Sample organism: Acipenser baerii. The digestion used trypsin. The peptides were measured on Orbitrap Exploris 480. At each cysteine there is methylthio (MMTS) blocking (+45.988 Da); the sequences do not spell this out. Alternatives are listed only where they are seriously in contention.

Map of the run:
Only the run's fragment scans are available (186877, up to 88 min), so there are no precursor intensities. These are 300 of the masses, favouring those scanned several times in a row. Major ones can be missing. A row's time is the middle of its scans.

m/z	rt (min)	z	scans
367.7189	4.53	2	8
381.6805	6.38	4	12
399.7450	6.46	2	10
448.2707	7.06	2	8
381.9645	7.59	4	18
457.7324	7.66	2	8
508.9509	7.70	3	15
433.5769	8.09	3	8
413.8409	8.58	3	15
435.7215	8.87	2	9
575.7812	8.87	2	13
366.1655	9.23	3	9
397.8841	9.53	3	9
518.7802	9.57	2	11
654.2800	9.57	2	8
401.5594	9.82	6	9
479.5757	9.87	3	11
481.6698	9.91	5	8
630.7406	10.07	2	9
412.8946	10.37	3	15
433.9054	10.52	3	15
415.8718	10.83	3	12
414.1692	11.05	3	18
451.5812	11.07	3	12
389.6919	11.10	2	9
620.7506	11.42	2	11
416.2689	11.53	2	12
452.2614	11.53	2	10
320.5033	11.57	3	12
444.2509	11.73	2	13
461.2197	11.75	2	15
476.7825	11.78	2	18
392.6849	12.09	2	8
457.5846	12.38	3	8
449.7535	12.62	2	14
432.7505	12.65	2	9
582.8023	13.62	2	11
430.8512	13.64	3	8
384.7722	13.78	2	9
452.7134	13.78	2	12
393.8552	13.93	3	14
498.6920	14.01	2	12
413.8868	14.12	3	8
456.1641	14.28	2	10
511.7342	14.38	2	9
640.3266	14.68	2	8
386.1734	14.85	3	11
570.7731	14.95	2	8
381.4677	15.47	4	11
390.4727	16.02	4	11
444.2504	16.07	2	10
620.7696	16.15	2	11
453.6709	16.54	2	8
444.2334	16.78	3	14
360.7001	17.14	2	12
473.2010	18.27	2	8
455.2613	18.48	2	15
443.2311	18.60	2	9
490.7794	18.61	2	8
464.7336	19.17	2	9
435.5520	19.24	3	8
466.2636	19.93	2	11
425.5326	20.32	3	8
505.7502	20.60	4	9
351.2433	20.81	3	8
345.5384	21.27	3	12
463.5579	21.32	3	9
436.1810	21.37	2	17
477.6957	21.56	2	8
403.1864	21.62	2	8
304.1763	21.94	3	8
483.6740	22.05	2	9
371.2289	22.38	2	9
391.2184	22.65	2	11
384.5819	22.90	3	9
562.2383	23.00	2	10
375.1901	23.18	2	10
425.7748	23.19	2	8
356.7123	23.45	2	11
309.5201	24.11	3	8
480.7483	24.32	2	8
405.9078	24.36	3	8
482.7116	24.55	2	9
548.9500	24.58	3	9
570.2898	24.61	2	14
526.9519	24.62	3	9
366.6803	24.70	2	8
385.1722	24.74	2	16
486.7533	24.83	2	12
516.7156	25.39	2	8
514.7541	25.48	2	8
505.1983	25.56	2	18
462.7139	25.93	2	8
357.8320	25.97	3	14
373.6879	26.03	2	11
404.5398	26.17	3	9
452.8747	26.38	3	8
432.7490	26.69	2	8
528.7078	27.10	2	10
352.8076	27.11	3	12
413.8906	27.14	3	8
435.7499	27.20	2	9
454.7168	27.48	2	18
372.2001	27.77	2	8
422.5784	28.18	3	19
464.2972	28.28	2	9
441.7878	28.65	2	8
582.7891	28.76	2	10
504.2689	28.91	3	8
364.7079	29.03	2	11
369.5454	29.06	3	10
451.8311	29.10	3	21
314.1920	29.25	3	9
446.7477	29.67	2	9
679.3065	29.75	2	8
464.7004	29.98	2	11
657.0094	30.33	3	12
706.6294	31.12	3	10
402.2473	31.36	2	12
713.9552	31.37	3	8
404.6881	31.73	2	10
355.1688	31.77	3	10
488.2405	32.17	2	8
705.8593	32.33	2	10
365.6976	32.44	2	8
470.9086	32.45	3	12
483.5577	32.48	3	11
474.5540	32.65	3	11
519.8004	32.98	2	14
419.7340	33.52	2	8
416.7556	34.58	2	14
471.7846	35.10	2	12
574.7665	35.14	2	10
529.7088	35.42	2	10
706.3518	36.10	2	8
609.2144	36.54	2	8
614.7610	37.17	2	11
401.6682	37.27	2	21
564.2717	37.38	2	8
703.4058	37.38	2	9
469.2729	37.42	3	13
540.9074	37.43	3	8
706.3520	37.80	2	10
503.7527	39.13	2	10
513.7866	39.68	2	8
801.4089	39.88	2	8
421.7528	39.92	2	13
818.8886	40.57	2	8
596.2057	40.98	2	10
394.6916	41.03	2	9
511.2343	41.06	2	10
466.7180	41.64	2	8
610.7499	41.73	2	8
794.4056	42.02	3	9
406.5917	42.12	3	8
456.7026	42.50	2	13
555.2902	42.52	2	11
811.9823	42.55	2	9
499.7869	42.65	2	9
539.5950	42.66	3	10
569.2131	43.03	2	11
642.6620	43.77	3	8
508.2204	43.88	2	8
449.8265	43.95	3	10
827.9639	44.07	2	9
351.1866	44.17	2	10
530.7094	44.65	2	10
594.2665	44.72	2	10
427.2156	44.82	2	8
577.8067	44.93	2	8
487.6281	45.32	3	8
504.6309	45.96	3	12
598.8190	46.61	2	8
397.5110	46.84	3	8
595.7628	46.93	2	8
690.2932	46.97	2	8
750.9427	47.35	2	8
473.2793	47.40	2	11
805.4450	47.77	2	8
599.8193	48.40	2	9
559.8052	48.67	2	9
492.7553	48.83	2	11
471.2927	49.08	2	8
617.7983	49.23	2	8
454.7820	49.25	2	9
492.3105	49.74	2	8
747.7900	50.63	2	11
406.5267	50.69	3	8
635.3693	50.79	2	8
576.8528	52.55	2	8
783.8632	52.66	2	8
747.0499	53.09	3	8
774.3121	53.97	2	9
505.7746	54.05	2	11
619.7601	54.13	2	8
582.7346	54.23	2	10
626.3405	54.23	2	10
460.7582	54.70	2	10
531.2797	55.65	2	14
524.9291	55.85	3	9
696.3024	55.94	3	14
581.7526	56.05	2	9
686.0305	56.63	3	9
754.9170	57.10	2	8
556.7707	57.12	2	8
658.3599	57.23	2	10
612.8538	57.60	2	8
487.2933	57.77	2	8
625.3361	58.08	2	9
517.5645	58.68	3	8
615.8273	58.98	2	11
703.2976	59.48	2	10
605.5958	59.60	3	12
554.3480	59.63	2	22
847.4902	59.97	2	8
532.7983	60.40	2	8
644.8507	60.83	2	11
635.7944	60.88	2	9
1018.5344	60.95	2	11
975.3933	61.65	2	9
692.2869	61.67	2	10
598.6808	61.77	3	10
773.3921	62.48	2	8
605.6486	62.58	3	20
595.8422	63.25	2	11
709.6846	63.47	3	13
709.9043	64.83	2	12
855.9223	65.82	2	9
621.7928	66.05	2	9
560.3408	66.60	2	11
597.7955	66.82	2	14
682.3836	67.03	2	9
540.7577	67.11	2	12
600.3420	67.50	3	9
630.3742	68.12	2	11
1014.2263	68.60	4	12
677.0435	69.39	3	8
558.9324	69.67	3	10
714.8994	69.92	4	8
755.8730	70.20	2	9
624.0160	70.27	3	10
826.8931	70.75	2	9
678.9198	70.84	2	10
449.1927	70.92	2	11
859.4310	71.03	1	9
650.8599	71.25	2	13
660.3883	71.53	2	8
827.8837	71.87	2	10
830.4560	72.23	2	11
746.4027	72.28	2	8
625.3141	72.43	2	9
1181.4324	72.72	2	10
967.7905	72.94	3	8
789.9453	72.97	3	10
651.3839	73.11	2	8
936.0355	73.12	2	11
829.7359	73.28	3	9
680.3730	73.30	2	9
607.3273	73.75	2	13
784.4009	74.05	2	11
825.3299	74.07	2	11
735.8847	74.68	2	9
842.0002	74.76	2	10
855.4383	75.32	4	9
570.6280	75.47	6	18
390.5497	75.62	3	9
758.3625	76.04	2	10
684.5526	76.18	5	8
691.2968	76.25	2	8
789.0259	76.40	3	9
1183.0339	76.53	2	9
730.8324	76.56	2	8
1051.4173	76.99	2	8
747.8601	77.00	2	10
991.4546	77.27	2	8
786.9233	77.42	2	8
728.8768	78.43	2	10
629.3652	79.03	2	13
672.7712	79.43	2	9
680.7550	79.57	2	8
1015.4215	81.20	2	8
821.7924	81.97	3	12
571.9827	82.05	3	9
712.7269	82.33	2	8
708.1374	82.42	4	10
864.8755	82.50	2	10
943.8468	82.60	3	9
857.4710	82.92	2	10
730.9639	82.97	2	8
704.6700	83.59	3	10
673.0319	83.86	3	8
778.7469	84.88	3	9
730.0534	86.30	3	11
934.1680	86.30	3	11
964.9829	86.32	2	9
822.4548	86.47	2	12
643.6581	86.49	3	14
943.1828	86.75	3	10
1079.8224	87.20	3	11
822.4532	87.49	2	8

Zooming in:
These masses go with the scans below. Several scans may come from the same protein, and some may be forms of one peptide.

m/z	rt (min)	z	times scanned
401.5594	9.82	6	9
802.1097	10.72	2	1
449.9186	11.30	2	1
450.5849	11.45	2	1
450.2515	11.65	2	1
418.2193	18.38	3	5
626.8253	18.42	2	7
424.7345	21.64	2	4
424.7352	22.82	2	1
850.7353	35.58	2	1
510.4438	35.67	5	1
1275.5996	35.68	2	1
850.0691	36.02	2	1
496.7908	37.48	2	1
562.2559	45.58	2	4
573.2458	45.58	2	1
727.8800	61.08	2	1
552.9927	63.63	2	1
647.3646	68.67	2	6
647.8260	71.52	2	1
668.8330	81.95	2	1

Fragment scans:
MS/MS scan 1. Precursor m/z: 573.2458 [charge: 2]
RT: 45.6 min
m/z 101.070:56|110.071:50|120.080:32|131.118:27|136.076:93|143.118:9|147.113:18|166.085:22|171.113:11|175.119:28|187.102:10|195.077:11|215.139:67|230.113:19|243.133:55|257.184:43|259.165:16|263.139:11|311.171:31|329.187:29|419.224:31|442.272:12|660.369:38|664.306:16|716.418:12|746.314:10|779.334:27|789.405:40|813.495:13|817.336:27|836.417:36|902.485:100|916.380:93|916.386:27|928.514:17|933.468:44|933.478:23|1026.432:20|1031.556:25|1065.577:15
Leading candidate: TQHDEIAYF, carrying a sodium ion in place of a proton (+21.982 Da) at an undetermined site [highly likely, 90%]
Marked peaks:
ion	m/z
imm. Y	136.076
y7	916.380
imm. Q	101.070
imm. H	110.071
imm. F	120.080
y6	779.334
b7	817.336
y1	166.085
y8-H2O	1026.432
b2	230.113
y5	664.306
b6	746.314

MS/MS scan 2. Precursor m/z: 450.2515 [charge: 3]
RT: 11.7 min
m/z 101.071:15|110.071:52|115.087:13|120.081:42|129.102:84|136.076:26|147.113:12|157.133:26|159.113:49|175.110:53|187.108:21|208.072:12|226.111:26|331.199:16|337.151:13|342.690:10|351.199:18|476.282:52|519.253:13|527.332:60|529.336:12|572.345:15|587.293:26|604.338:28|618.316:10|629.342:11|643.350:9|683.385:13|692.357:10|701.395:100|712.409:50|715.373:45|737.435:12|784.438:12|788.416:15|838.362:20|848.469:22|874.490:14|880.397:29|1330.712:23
Leading candidate: KENKFPQTLSR as its M+1 isotope [highly likely, 90%]
Marked peaks:
ion	m/z
y6	701.395
y4	476.282
imm. F	120.081
y5	604.338
y7	848.469
y6²⁺	351.199
imm. Q	101.071
y6-H2O	683.385
internal ENKF	519.253
b5-H2O	629.342
y6-NH3²⁺	342.690

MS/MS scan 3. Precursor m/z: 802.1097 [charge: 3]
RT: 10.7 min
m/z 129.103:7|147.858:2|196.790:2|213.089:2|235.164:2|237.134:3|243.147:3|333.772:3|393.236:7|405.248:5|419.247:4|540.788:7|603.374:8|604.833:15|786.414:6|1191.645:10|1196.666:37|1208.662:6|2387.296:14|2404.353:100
Leading candidate: VHRPLPHENKPLSLHSVQTSK [highly likely, 90%]
Marked peaks:
ion	m/z
y11	1196.666
b10²⁺	604.833
b10-NH3	1191.645
b5	603.374
b3	393.236
b9²⁺	540.788
y1-H2O	129.103
y7	786.414
b10	1208.662
b7²⁺	419.247
b2	237.134
internal NK	243.147

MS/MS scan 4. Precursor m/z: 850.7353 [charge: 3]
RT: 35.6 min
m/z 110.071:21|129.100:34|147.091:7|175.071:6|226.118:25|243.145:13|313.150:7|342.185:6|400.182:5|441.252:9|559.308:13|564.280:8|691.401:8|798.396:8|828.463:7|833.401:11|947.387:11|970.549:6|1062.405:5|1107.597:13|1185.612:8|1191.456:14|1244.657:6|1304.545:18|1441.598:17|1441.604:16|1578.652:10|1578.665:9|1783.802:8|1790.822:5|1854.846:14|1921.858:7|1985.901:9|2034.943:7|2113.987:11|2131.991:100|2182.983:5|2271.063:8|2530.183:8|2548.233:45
Leading candidate: SSNKPLMVIHHLEDCPHSQAMK as its M+2 isotope [almost certain, 99%]
Marked peaks:
ion	m/z
y18	2131.991
imm. H	110.071
y11	1304.545
y12	1441.604
y10	1191.456
internal NK	243.145
b10	1107.597
y8	947.387
y18-H2O	2113.987
y13	1578.665
internal PLMV	441.252
b20	2271.063
y7	798.396
y5	564.280
internal PLMVIH	691.401
y16	1921.858
y17	2034.943
b11	1244.657
b9	970.549
internal PLM	342.185
b2	175.071
b19-NH3	2182.983
y9	1062.405
y15	1790.822
b4-NH3	400.182

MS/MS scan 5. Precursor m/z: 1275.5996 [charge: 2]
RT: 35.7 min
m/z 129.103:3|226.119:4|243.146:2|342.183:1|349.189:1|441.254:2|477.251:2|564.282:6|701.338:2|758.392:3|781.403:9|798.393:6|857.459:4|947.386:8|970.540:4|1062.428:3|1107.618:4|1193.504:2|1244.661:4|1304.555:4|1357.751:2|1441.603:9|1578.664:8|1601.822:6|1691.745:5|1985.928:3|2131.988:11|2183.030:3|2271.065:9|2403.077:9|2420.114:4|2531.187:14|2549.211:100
Leading candidate: SSNKPLMVIHHLEDCPHSQAMK as its M+2 isotope [almost certain, 99%]
Marked peaks:
ion	m/z
y18	2131.988
b20	2271.065
y12	1441.603
y8	947.386
y13	1578.664
b14	1601.822
y5	564.282
y7	798.393
y14	1691.745
b9	970.540
b8	857.459
b10	1107.618
b11	1244.661
y11	1304.555
b7	758.392
y1-H2O	129.103
y9	1062.428
y6	701.338
b12	1357.751
y4	477.251
internal PLMV	441.254
internal PLM	342.183
y3	349.189

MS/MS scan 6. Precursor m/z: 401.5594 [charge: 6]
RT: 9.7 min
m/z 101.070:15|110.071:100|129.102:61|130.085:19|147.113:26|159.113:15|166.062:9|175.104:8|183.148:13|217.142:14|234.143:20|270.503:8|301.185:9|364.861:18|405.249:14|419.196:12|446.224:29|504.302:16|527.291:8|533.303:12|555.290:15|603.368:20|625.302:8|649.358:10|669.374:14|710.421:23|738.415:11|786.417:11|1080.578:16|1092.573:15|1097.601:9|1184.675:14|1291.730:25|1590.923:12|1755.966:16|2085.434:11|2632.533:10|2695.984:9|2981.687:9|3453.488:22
Leading candidate: VHRPLPHENKPLSLHSVQTSK [highly likely, 90%]
Marked peaks:
ion	m/z
imm. H	110.071
y1-H2O	129.102
y4-NH3	446.224
y1	147.113
b5	603.368
y2	234.143
y1-NH3	130.085
b15	1755.966
internal HRPL	504.302
b9	1080.578
imm. Q	101.070
y7	786.417
y6	649.358

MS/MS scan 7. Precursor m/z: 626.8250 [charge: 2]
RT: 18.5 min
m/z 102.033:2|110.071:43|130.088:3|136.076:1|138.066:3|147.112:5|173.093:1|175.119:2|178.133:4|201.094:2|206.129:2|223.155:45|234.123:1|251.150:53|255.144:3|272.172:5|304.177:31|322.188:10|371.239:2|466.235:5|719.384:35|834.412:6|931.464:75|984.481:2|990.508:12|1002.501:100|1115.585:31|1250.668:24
Leading candidate: HLAPDGQYVPR [almost certain, 99%]
Marked peaks:
ion	m/z
y9	1002.501
y8	931.464
b2	251.150
a2	223.155
imm. H	110.071
y6	719.384
b3-H2O	304.177
y10	1115.585
b3	322.188
y7	834.412
y2	272.172
y8²⁺	466.235
y2-NH3	255.144
y3	371.239
y9-H2O	984.481
y1	175.119
imm. Y	136.076

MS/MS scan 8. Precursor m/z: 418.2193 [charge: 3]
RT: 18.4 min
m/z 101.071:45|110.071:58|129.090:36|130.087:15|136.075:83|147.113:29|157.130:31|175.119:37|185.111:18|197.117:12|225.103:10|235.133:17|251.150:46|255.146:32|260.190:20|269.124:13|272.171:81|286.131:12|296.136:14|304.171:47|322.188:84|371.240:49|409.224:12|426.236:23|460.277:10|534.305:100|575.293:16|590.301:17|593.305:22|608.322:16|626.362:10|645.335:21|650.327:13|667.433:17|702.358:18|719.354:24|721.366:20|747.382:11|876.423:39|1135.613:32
The same neutral mass as scan 7, in a different charge state and at about the same time. Shared peaks include scan 7's b2, b3, y1, y2 and y3.
Leading candidate: HLAPDGQYVPR [almost certain, 99%]
Marked peaks:
ion	m/z
y4	534.305
b3	322.188
imm. Y	136.075
y2	272.171
imm. H	110.071
y3	371.240
b2	251.150
imm. Q	101.071
y1	175.119
y2-NH3	255.146
b7	719.354
y5-NH3	645.335
y6-NH3	702.358

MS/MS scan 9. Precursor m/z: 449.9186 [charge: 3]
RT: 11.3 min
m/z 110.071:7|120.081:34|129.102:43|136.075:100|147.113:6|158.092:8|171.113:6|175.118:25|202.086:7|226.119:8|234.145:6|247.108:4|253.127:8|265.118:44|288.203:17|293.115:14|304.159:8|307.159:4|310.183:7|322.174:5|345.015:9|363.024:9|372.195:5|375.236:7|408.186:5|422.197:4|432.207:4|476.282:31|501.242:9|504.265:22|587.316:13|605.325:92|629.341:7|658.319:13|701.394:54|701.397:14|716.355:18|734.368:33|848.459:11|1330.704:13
Leading candidate: KENKFPQTLSR [highly likely, 90%]
Marked peaks:
ion	m/z
y6	701.394
imm. F	120.081
y4	476.282
y1	175.118
b10²⁺	587.316
y7	848.459
y1-NH3	158.092
b5-H2O	629.341
y3	375.236

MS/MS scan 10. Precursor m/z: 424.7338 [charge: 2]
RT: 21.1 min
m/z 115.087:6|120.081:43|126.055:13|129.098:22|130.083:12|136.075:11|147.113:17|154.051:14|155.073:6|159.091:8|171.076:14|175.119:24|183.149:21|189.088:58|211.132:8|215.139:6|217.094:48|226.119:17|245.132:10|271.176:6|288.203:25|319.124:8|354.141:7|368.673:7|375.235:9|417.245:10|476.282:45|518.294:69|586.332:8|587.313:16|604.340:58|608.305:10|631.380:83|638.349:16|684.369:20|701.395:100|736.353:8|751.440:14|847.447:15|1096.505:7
Compared with scan 9, this peptide measures about 499.28 Da lighter. Shared peaks include scan 9's y1, y3, y4 and y6.
Leading candidate: FPQTLSR [almost certain, 99%]
Marked peaks:
ion	m/z
y6	701.395
y5	604.340
y4	476.282
imm. F	120.081
y1	175.119
y6-NH3	684.369
b5	587.313
y3	375.235
y5-H2O	586.332

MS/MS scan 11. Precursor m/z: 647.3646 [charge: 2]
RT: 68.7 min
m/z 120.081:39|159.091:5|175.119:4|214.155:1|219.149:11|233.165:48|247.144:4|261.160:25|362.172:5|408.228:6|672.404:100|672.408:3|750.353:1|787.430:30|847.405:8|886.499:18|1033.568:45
Leading candidate: FIFVDPSLTVR [almost certain, 99%]
Marked peaks:
ion	m/z
y6	672.404
a2	233.165
y9	1033.568
imm. F	120.081
y7	787.430
b2	261.160
y8	886.499
internal FV-CO	219.149
b3	408.228
internal FVD	362.172
internal FV	247.144
y1	175.119

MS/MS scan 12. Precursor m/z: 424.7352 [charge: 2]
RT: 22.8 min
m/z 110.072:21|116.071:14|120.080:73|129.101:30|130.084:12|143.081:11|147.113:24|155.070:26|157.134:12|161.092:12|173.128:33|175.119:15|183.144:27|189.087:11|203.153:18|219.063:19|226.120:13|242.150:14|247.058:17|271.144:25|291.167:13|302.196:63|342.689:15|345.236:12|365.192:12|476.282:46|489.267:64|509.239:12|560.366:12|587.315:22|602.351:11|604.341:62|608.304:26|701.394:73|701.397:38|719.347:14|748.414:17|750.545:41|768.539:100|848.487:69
The same precursor as scan 10, but 2 min later. Shared peaks include scan 10's b5, y1, y4, y5 and y6.
Leading candidate: FPQTLSR [almost certain, 98%]
Marked peaks:
ion	m/z
imm. F	120.080
y6	701.394
y5	604.341
y4	476.282
b5	587.315
y1	175.119
y6-NH3²⁺	342.689

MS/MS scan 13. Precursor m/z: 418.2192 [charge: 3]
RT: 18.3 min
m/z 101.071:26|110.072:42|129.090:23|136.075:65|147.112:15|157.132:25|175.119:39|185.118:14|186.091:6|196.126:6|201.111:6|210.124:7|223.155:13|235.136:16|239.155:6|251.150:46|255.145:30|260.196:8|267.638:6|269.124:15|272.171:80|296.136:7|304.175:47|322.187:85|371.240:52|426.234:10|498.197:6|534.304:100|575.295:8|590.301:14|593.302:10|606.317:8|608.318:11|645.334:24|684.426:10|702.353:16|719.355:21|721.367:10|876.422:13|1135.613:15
Same precursor as scan 8 and at about the same time. Shared peaks include that scan's b2, b3, y1, y2, y3 and y4.
Leading candidate: HLAPDGQYVPR [almost certain, 99%]
Marked peaks:
ion	m/z
y4	534.304
b3	322.187
y2	272.171
imm. Y	136.075
y3	371.240
b3-H2O	304.175
b2	251.150
imm. H	110.072
y1	175.119
y2-NH3	255.145
imm. Q	101.071
y5-NH3	645.334
y6-NH3	702.353
a2	223.155
b4²⁺	210.124
b5²⁺	267.638

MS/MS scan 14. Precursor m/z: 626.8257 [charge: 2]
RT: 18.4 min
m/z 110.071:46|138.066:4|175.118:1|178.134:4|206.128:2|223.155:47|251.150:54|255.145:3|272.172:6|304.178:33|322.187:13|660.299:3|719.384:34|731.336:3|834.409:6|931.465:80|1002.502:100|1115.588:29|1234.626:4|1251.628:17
The same neutral mass as scan 8, at another charge and at about the same time. Shared peaks include scan 8's b2, b3, y1 and y2.
Leading candidate: HLAPDGQYVPR [almost certain, 99%]
Marked peaks:
ion	m/z
y9	1002.502
y8	931.465
b2	251.150
a2	223.155
imm. H	110.071
y6	719.384
b3-H2O	304.178
y10	1115.588
b3	322.187
y2	272.172
y7	834.409
y2-NH3	255.145
internal PDGQYV	660.299
y1	175.118

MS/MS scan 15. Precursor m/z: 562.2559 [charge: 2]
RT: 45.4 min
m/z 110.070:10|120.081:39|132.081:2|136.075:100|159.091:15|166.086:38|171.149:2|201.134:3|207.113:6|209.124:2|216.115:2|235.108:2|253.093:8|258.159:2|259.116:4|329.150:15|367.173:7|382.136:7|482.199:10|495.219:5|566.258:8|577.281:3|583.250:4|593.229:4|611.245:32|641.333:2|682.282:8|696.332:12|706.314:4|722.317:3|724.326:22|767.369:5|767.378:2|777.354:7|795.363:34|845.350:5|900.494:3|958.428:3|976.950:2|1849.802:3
Against scan 1, the neutral mass is about 21.98 Da lighter. Recurring here: that scan's y1. Shifted by that mass: that scan's b6 to 724.326, b7 to 795.363.
Leading candidate: TQHDEIAYF [almost certain, 99%]
Marked peaks:
ion	m/z
imm. Y	136.075
imm. F	120.081
y1	166.086
b7	795.363
b5	611.245
b6	724.326
y2	329.150
a6	696.332
b4	482.199
imm. H	110.070
internal HD	253.093
b7-H2O	777.354
b3	367.173
internal HDE	382.136
internal AY-CO	207.113
a7	767.369
internal HDEI	495.219
b6-H2O	706.314
b5-H2O	593.229
a5	583.250
b8	958.428
internal AY	235.108

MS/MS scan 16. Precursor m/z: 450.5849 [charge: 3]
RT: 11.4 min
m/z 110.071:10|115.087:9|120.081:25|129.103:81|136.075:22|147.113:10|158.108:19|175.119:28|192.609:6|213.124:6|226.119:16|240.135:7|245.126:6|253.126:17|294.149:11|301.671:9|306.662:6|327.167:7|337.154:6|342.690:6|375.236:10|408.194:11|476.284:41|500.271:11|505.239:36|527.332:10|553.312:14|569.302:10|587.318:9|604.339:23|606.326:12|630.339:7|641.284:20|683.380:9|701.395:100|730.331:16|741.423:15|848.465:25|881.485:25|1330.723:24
Leading candidate: KENKFPQTLSR as its M+2 isotope [highly likely, 95%]
Marked peaks:
ion	m/z
y6	701.395
y4	476.284
y1	175.119
y7	848.465
imm. F	120.081
y5	604.339
y3	375.236
y6-H2O	683.380
b10²⁺	587.318
b2-H2O	240.135
internal PQT	327.167
y6-NH3²⁺	342.690
y2-NH3	245.126

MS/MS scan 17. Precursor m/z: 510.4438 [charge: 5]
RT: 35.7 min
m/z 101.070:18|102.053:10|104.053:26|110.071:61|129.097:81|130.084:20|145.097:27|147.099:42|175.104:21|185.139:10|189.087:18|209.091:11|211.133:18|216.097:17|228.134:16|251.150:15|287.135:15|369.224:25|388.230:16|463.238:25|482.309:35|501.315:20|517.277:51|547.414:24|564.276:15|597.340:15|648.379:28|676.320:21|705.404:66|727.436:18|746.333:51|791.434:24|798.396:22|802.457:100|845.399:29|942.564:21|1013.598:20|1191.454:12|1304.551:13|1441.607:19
Leading candidate: SSNKPLMVIHHLEDCPHSQAMK [about even, 60%]
Marked peaks:
ion	m/z
imm. H	110.071
imm. M	104.053
y7	798.396
y1-NH3	130.084
y12	1441.607
imm. Q	101.070
y5	564.276
y11	1304.551
y10	1191.454
Apparently also in the isolation window: TAVCDIPPR [z=2] - y3 369.224, y4 482.309, y5 597.340, y6 746.333, y7 845.399

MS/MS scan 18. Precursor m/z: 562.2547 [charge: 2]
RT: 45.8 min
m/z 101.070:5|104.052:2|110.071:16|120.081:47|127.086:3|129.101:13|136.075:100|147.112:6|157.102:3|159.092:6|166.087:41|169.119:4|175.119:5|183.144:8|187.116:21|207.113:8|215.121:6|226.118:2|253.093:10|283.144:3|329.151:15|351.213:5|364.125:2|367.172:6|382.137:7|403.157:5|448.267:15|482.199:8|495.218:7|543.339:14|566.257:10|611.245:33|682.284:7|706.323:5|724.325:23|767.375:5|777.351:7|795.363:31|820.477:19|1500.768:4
The same precursor as scan 15 and at about the same time. The peaks in common include that scan's b3, b4, b5, b6, b7, y1 and y2.
Leading candidate: TQHDEIAYF [almost certain, 99%]
Marked peaks:
ion	m/z
imm. Y	136.075
imm. F	120.081
y1	166.087
b5	611.245
b7	795.363
b6	724.325
imm. H	110.071
y2	329.151
internal HD	253.093
b4	482.199
internal HDEI	495.218
b7-H2O	777.351
internal HDE	382.137
b3	367.172
imm. Q	101.070
b6-H2O	706.323
internal HDE-H2O	364.125

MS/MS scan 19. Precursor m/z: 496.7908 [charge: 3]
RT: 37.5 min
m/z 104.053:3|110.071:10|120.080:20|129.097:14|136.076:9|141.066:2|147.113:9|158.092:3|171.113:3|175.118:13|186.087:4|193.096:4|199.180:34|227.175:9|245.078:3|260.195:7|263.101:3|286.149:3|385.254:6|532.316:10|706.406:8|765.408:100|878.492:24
Leading candidate: no reliable match

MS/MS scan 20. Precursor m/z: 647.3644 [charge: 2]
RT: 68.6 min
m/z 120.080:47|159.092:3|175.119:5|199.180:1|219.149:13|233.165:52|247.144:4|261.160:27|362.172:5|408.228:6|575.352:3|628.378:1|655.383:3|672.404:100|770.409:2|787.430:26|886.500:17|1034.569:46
Same precursor as scan 11 and at about the same time. Shared peaks include scan 11's b2, b3, y1, y6, y7 and y8.
Leading candidate: FIFVDPSLTVR [almost certain, 99%]
Marked peaks:
ion	m/z
y6	672.404
a2	233.165
imm. F	120.080
b2	261.160
y7	787.430
y8	886.500
internal FV-CO	219.149
b3	408.228
y1	175.119
internal FVD	362.172
internal FV	247.144
y6-NH3	655.383
y5	575.352
y7-NH3	770.409

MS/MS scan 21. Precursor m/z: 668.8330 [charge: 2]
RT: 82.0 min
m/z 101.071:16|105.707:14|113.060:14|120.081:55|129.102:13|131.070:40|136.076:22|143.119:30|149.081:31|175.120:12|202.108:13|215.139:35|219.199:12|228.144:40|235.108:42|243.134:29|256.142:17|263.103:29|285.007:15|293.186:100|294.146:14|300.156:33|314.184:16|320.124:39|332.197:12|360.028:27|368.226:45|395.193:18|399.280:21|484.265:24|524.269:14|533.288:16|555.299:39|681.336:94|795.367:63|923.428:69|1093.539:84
Leading candidate: IEGLQCLMNLR as its M+1 isotope [almost certain, 99%]
Marked peaks:
ion	m/z
y9	1093.539
y7	923.428
y6	795.367
a2	215.139
b3	300.156
b2	243.134
imm. Q	101.071
y4	533.288
b5-NH3	524.269
y1	175.120

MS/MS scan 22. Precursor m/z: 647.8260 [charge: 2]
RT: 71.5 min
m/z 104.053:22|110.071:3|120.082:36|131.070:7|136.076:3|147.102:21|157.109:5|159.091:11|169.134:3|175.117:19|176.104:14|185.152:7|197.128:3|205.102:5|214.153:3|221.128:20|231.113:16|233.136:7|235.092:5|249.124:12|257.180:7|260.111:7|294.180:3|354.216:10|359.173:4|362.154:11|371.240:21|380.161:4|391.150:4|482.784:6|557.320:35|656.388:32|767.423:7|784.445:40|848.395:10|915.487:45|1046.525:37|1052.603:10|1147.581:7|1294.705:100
Leading candidate: FTMMQVWPVR [almost certain, 99%]
Marked peaks:
ion	m/z
y7	915.487
y6	784.445
y8	1046.525
imm. F	120.082
y4	557.320
y5	656.388
imm. M	104.053
y3	371.240
a2	221.128
y1	175.117
b2-H2O	231.113
b2	249.124
b3-H2O	362.154
imm. W	159.091
y3-NH3	354.216
y6-NH3	767.423
y9	1147.581
y1-H2O	157.109
internal MMQ	391.150
internal MQV	359.173
b3	380.161
internal PV	197.128
internal PV-CO	169.134

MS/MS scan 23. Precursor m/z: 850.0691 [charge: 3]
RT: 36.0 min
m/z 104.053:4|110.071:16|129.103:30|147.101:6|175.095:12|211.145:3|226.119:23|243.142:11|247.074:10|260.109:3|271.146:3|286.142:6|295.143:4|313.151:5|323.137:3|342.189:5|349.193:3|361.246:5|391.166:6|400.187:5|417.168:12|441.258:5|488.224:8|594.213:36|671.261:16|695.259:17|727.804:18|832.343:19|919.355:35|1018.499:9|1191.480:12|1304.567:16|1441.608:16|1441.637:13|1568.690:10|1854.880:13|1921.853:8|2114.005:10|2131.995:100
Leading candidate: SSNKPLMVIHHLEDCPHSQAMK [highly likely, 90%]
Marked peaks:
ion	m/z
y18	2131.995
y1-H2O	129.103
imm. H	110.071
y12	1441.608
y11	1304.567
y10	1191.480
y18-H2O	2114.005
y16	1921.853
internal PLMV	441.258
internal PLM	342.189
b4-NH3	400.187
imm. M	104.053
y3	349.193

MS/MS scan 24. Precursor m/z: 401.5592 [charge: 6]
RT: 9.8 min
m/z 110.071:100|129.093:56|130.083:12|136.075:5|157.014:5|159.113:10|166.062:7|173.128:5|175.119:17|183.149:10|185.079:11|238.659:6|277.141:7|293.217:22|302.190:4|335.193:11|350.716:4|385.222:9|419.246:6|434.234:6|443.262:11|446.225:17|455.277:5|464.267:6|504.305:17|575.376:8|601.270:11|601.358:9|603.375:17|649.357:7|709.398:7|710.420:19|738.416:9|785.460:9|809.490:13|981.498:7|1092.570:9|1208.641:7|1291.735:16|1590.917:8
Leading candidate: VHRPLPHENKPLSLHSVQTSK [highly likely, 90%]
Marked peaks:
ion	m/z
imm. H	110.071
y4-NH3	446.225
b5	603.375
internal HRPL	504.305
y3	335.193
a5	575.376
y6	649.357
b7²⁺	419.246
b5²⁺	302.190
b6²⁺	350.716

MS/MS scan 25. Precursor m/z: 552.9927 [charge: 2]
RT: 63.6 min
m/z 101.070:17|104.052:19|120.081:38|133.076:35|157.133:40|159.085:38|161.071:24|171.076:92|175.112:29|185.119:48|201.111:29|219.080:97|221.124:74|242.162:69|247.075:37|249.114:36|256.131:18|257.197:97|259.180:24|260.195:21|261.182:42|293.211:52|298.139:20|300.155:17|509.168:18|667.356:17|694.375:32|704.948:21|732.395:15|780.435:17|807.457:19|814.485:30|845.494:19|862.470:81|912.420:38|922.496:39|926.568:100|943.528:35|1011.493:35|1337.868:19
Leading candidate: no reliable match

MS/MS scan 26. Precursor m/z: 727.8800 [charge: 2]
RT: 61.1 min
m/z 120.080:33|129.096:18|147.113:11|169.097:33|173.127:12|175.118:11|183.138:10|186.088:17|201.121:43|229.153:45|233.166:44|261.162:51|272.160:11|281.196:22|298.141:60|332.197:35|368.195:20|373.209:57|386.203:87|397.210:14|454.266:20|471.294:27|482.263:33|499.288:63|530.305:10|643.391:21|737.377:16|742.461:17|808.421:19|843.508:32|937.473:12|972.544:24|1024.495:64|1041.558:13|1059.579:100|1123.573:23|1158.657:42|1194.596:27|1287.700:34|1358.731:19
Leading candidate: LFAVSEASFENLK [almost certain, 99%]
Marked peaks:
ion	m/z
y9	1024.495
b2	261.162
a2	233.166
b3	332.197
imm. F	120.080
y11	1194.596
y10	1123.573
y7	808.421
y6	737.377
y8	937.473
y1	147.113

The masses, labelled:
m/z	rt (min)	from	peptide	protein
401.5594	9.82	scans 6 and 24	VHRPLPHENKPLSLHSVQTSK	Cystatin-B (A0A444V3A7)
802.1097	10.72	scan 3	VHRPLPHENKPLSLHSVQTSK	Cystatin-B (A0A444V3A7)
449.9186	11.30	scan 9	KENKFPQTLSR	Anterior gradient protein 2 homolog (A0AAD8LSI4)
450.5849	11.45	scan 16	KENKFPQTLSR as its M+2 isotope	Anterior gradient protein 2 homolog (A0AAD8LSI4)
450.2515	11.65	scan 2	KENKFPQTLSR as its M+1 isotope	Anterior gradient protein 2 homolog (A0AAD8LSI4)
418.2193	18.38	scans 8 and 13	HLAPDGQYVPR	Anterior gradient protein 2 homolog (A0AAD8LSI4)
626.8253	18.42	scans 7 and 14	HLAPDGQYVPR	Anterior gradient protein 2 homolog (A0AAD8LSI4)
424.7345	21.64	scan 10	FPQTLSR	Anterior gradient protein 2 homolog (A0AAD8LSI4)
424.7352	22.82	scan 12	FPQTLSR	Anterior gradient protein 2 homolog (A0AAD8LSI4)
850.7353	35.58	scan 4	SSNKPLMVIHHLEDCPHSQAMK as its M+2 isotope	Anterior gradient protein 2 homolog (A0AAD8LSI4)
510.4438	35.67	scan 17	SSNKPLMVIHHLEDCPHSQAMK (uncertain)	Anterior gradient protein 2 homolog (A0AAD8LSI4), if the peptide is right
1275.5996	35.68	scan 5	SSNKPLMVIHHLEDCPHSQAMK as its M+2 isotope	Anterior gradient protein 2 homolog (A0AAD8LSI4)
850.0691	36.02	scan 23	SSNKPLMVIHHLEDCPHSQAMK	Anterior gradient protein 2 homolog (A0AAD8LSI4)
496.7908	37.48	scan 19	no label	-
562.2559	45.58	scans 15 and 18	TQHDEIAYF	Cystatin-B (A0A444V3A7)
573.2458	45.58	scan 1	TQHDEIAYF, carrying a sodium ion in place of a proton (+21.982 Da) at an undetermined site	Cystatin-B (A0A444V3A7)
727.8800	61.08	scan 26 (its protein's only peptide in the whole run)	LFAVSEASFENLK	diphthine methyl ester synthase (A0A444TYX5) (rests on one peptide)
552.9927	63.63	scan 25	no label	-
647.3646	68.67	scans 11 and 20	FIFVDPSLTVR	Anterior gradient protein 2 homolog (A0AAD8LSI4)
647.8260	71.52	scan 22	FTMMQVWPVR	H(+)-transporting two-sector ATPase (A0A444V4S0)
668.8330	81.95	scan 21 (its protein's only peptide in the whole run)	IEGLQCLMNLR as its M+1 isotope	Protein phosphatase 1 regulatory subunit 7 (A0A444U8Q2) (rests on one peptide)

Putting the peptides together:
- Scans 1, 3, 6, 15, 18 and 24: 2 peptides of Cystatin-B (EOD39_17489, A0A444V3A7, Acipenser ruthenus). These scans cover residues 71-100 of its 100 residues.
- Scans 2, 4, 5, 7, 8, 9, 10, 11, 12, 13, 14, 16, 20 and 23: 5 peptides of Anterior gradient protein 2 homolog (AOXY_G5636, A0AAD8LSI4, Acipenser oxyrinchus). These scans cover residues 30-40, 61-82 and 112-133 of its 170 residues. Scan 17 may belong here too.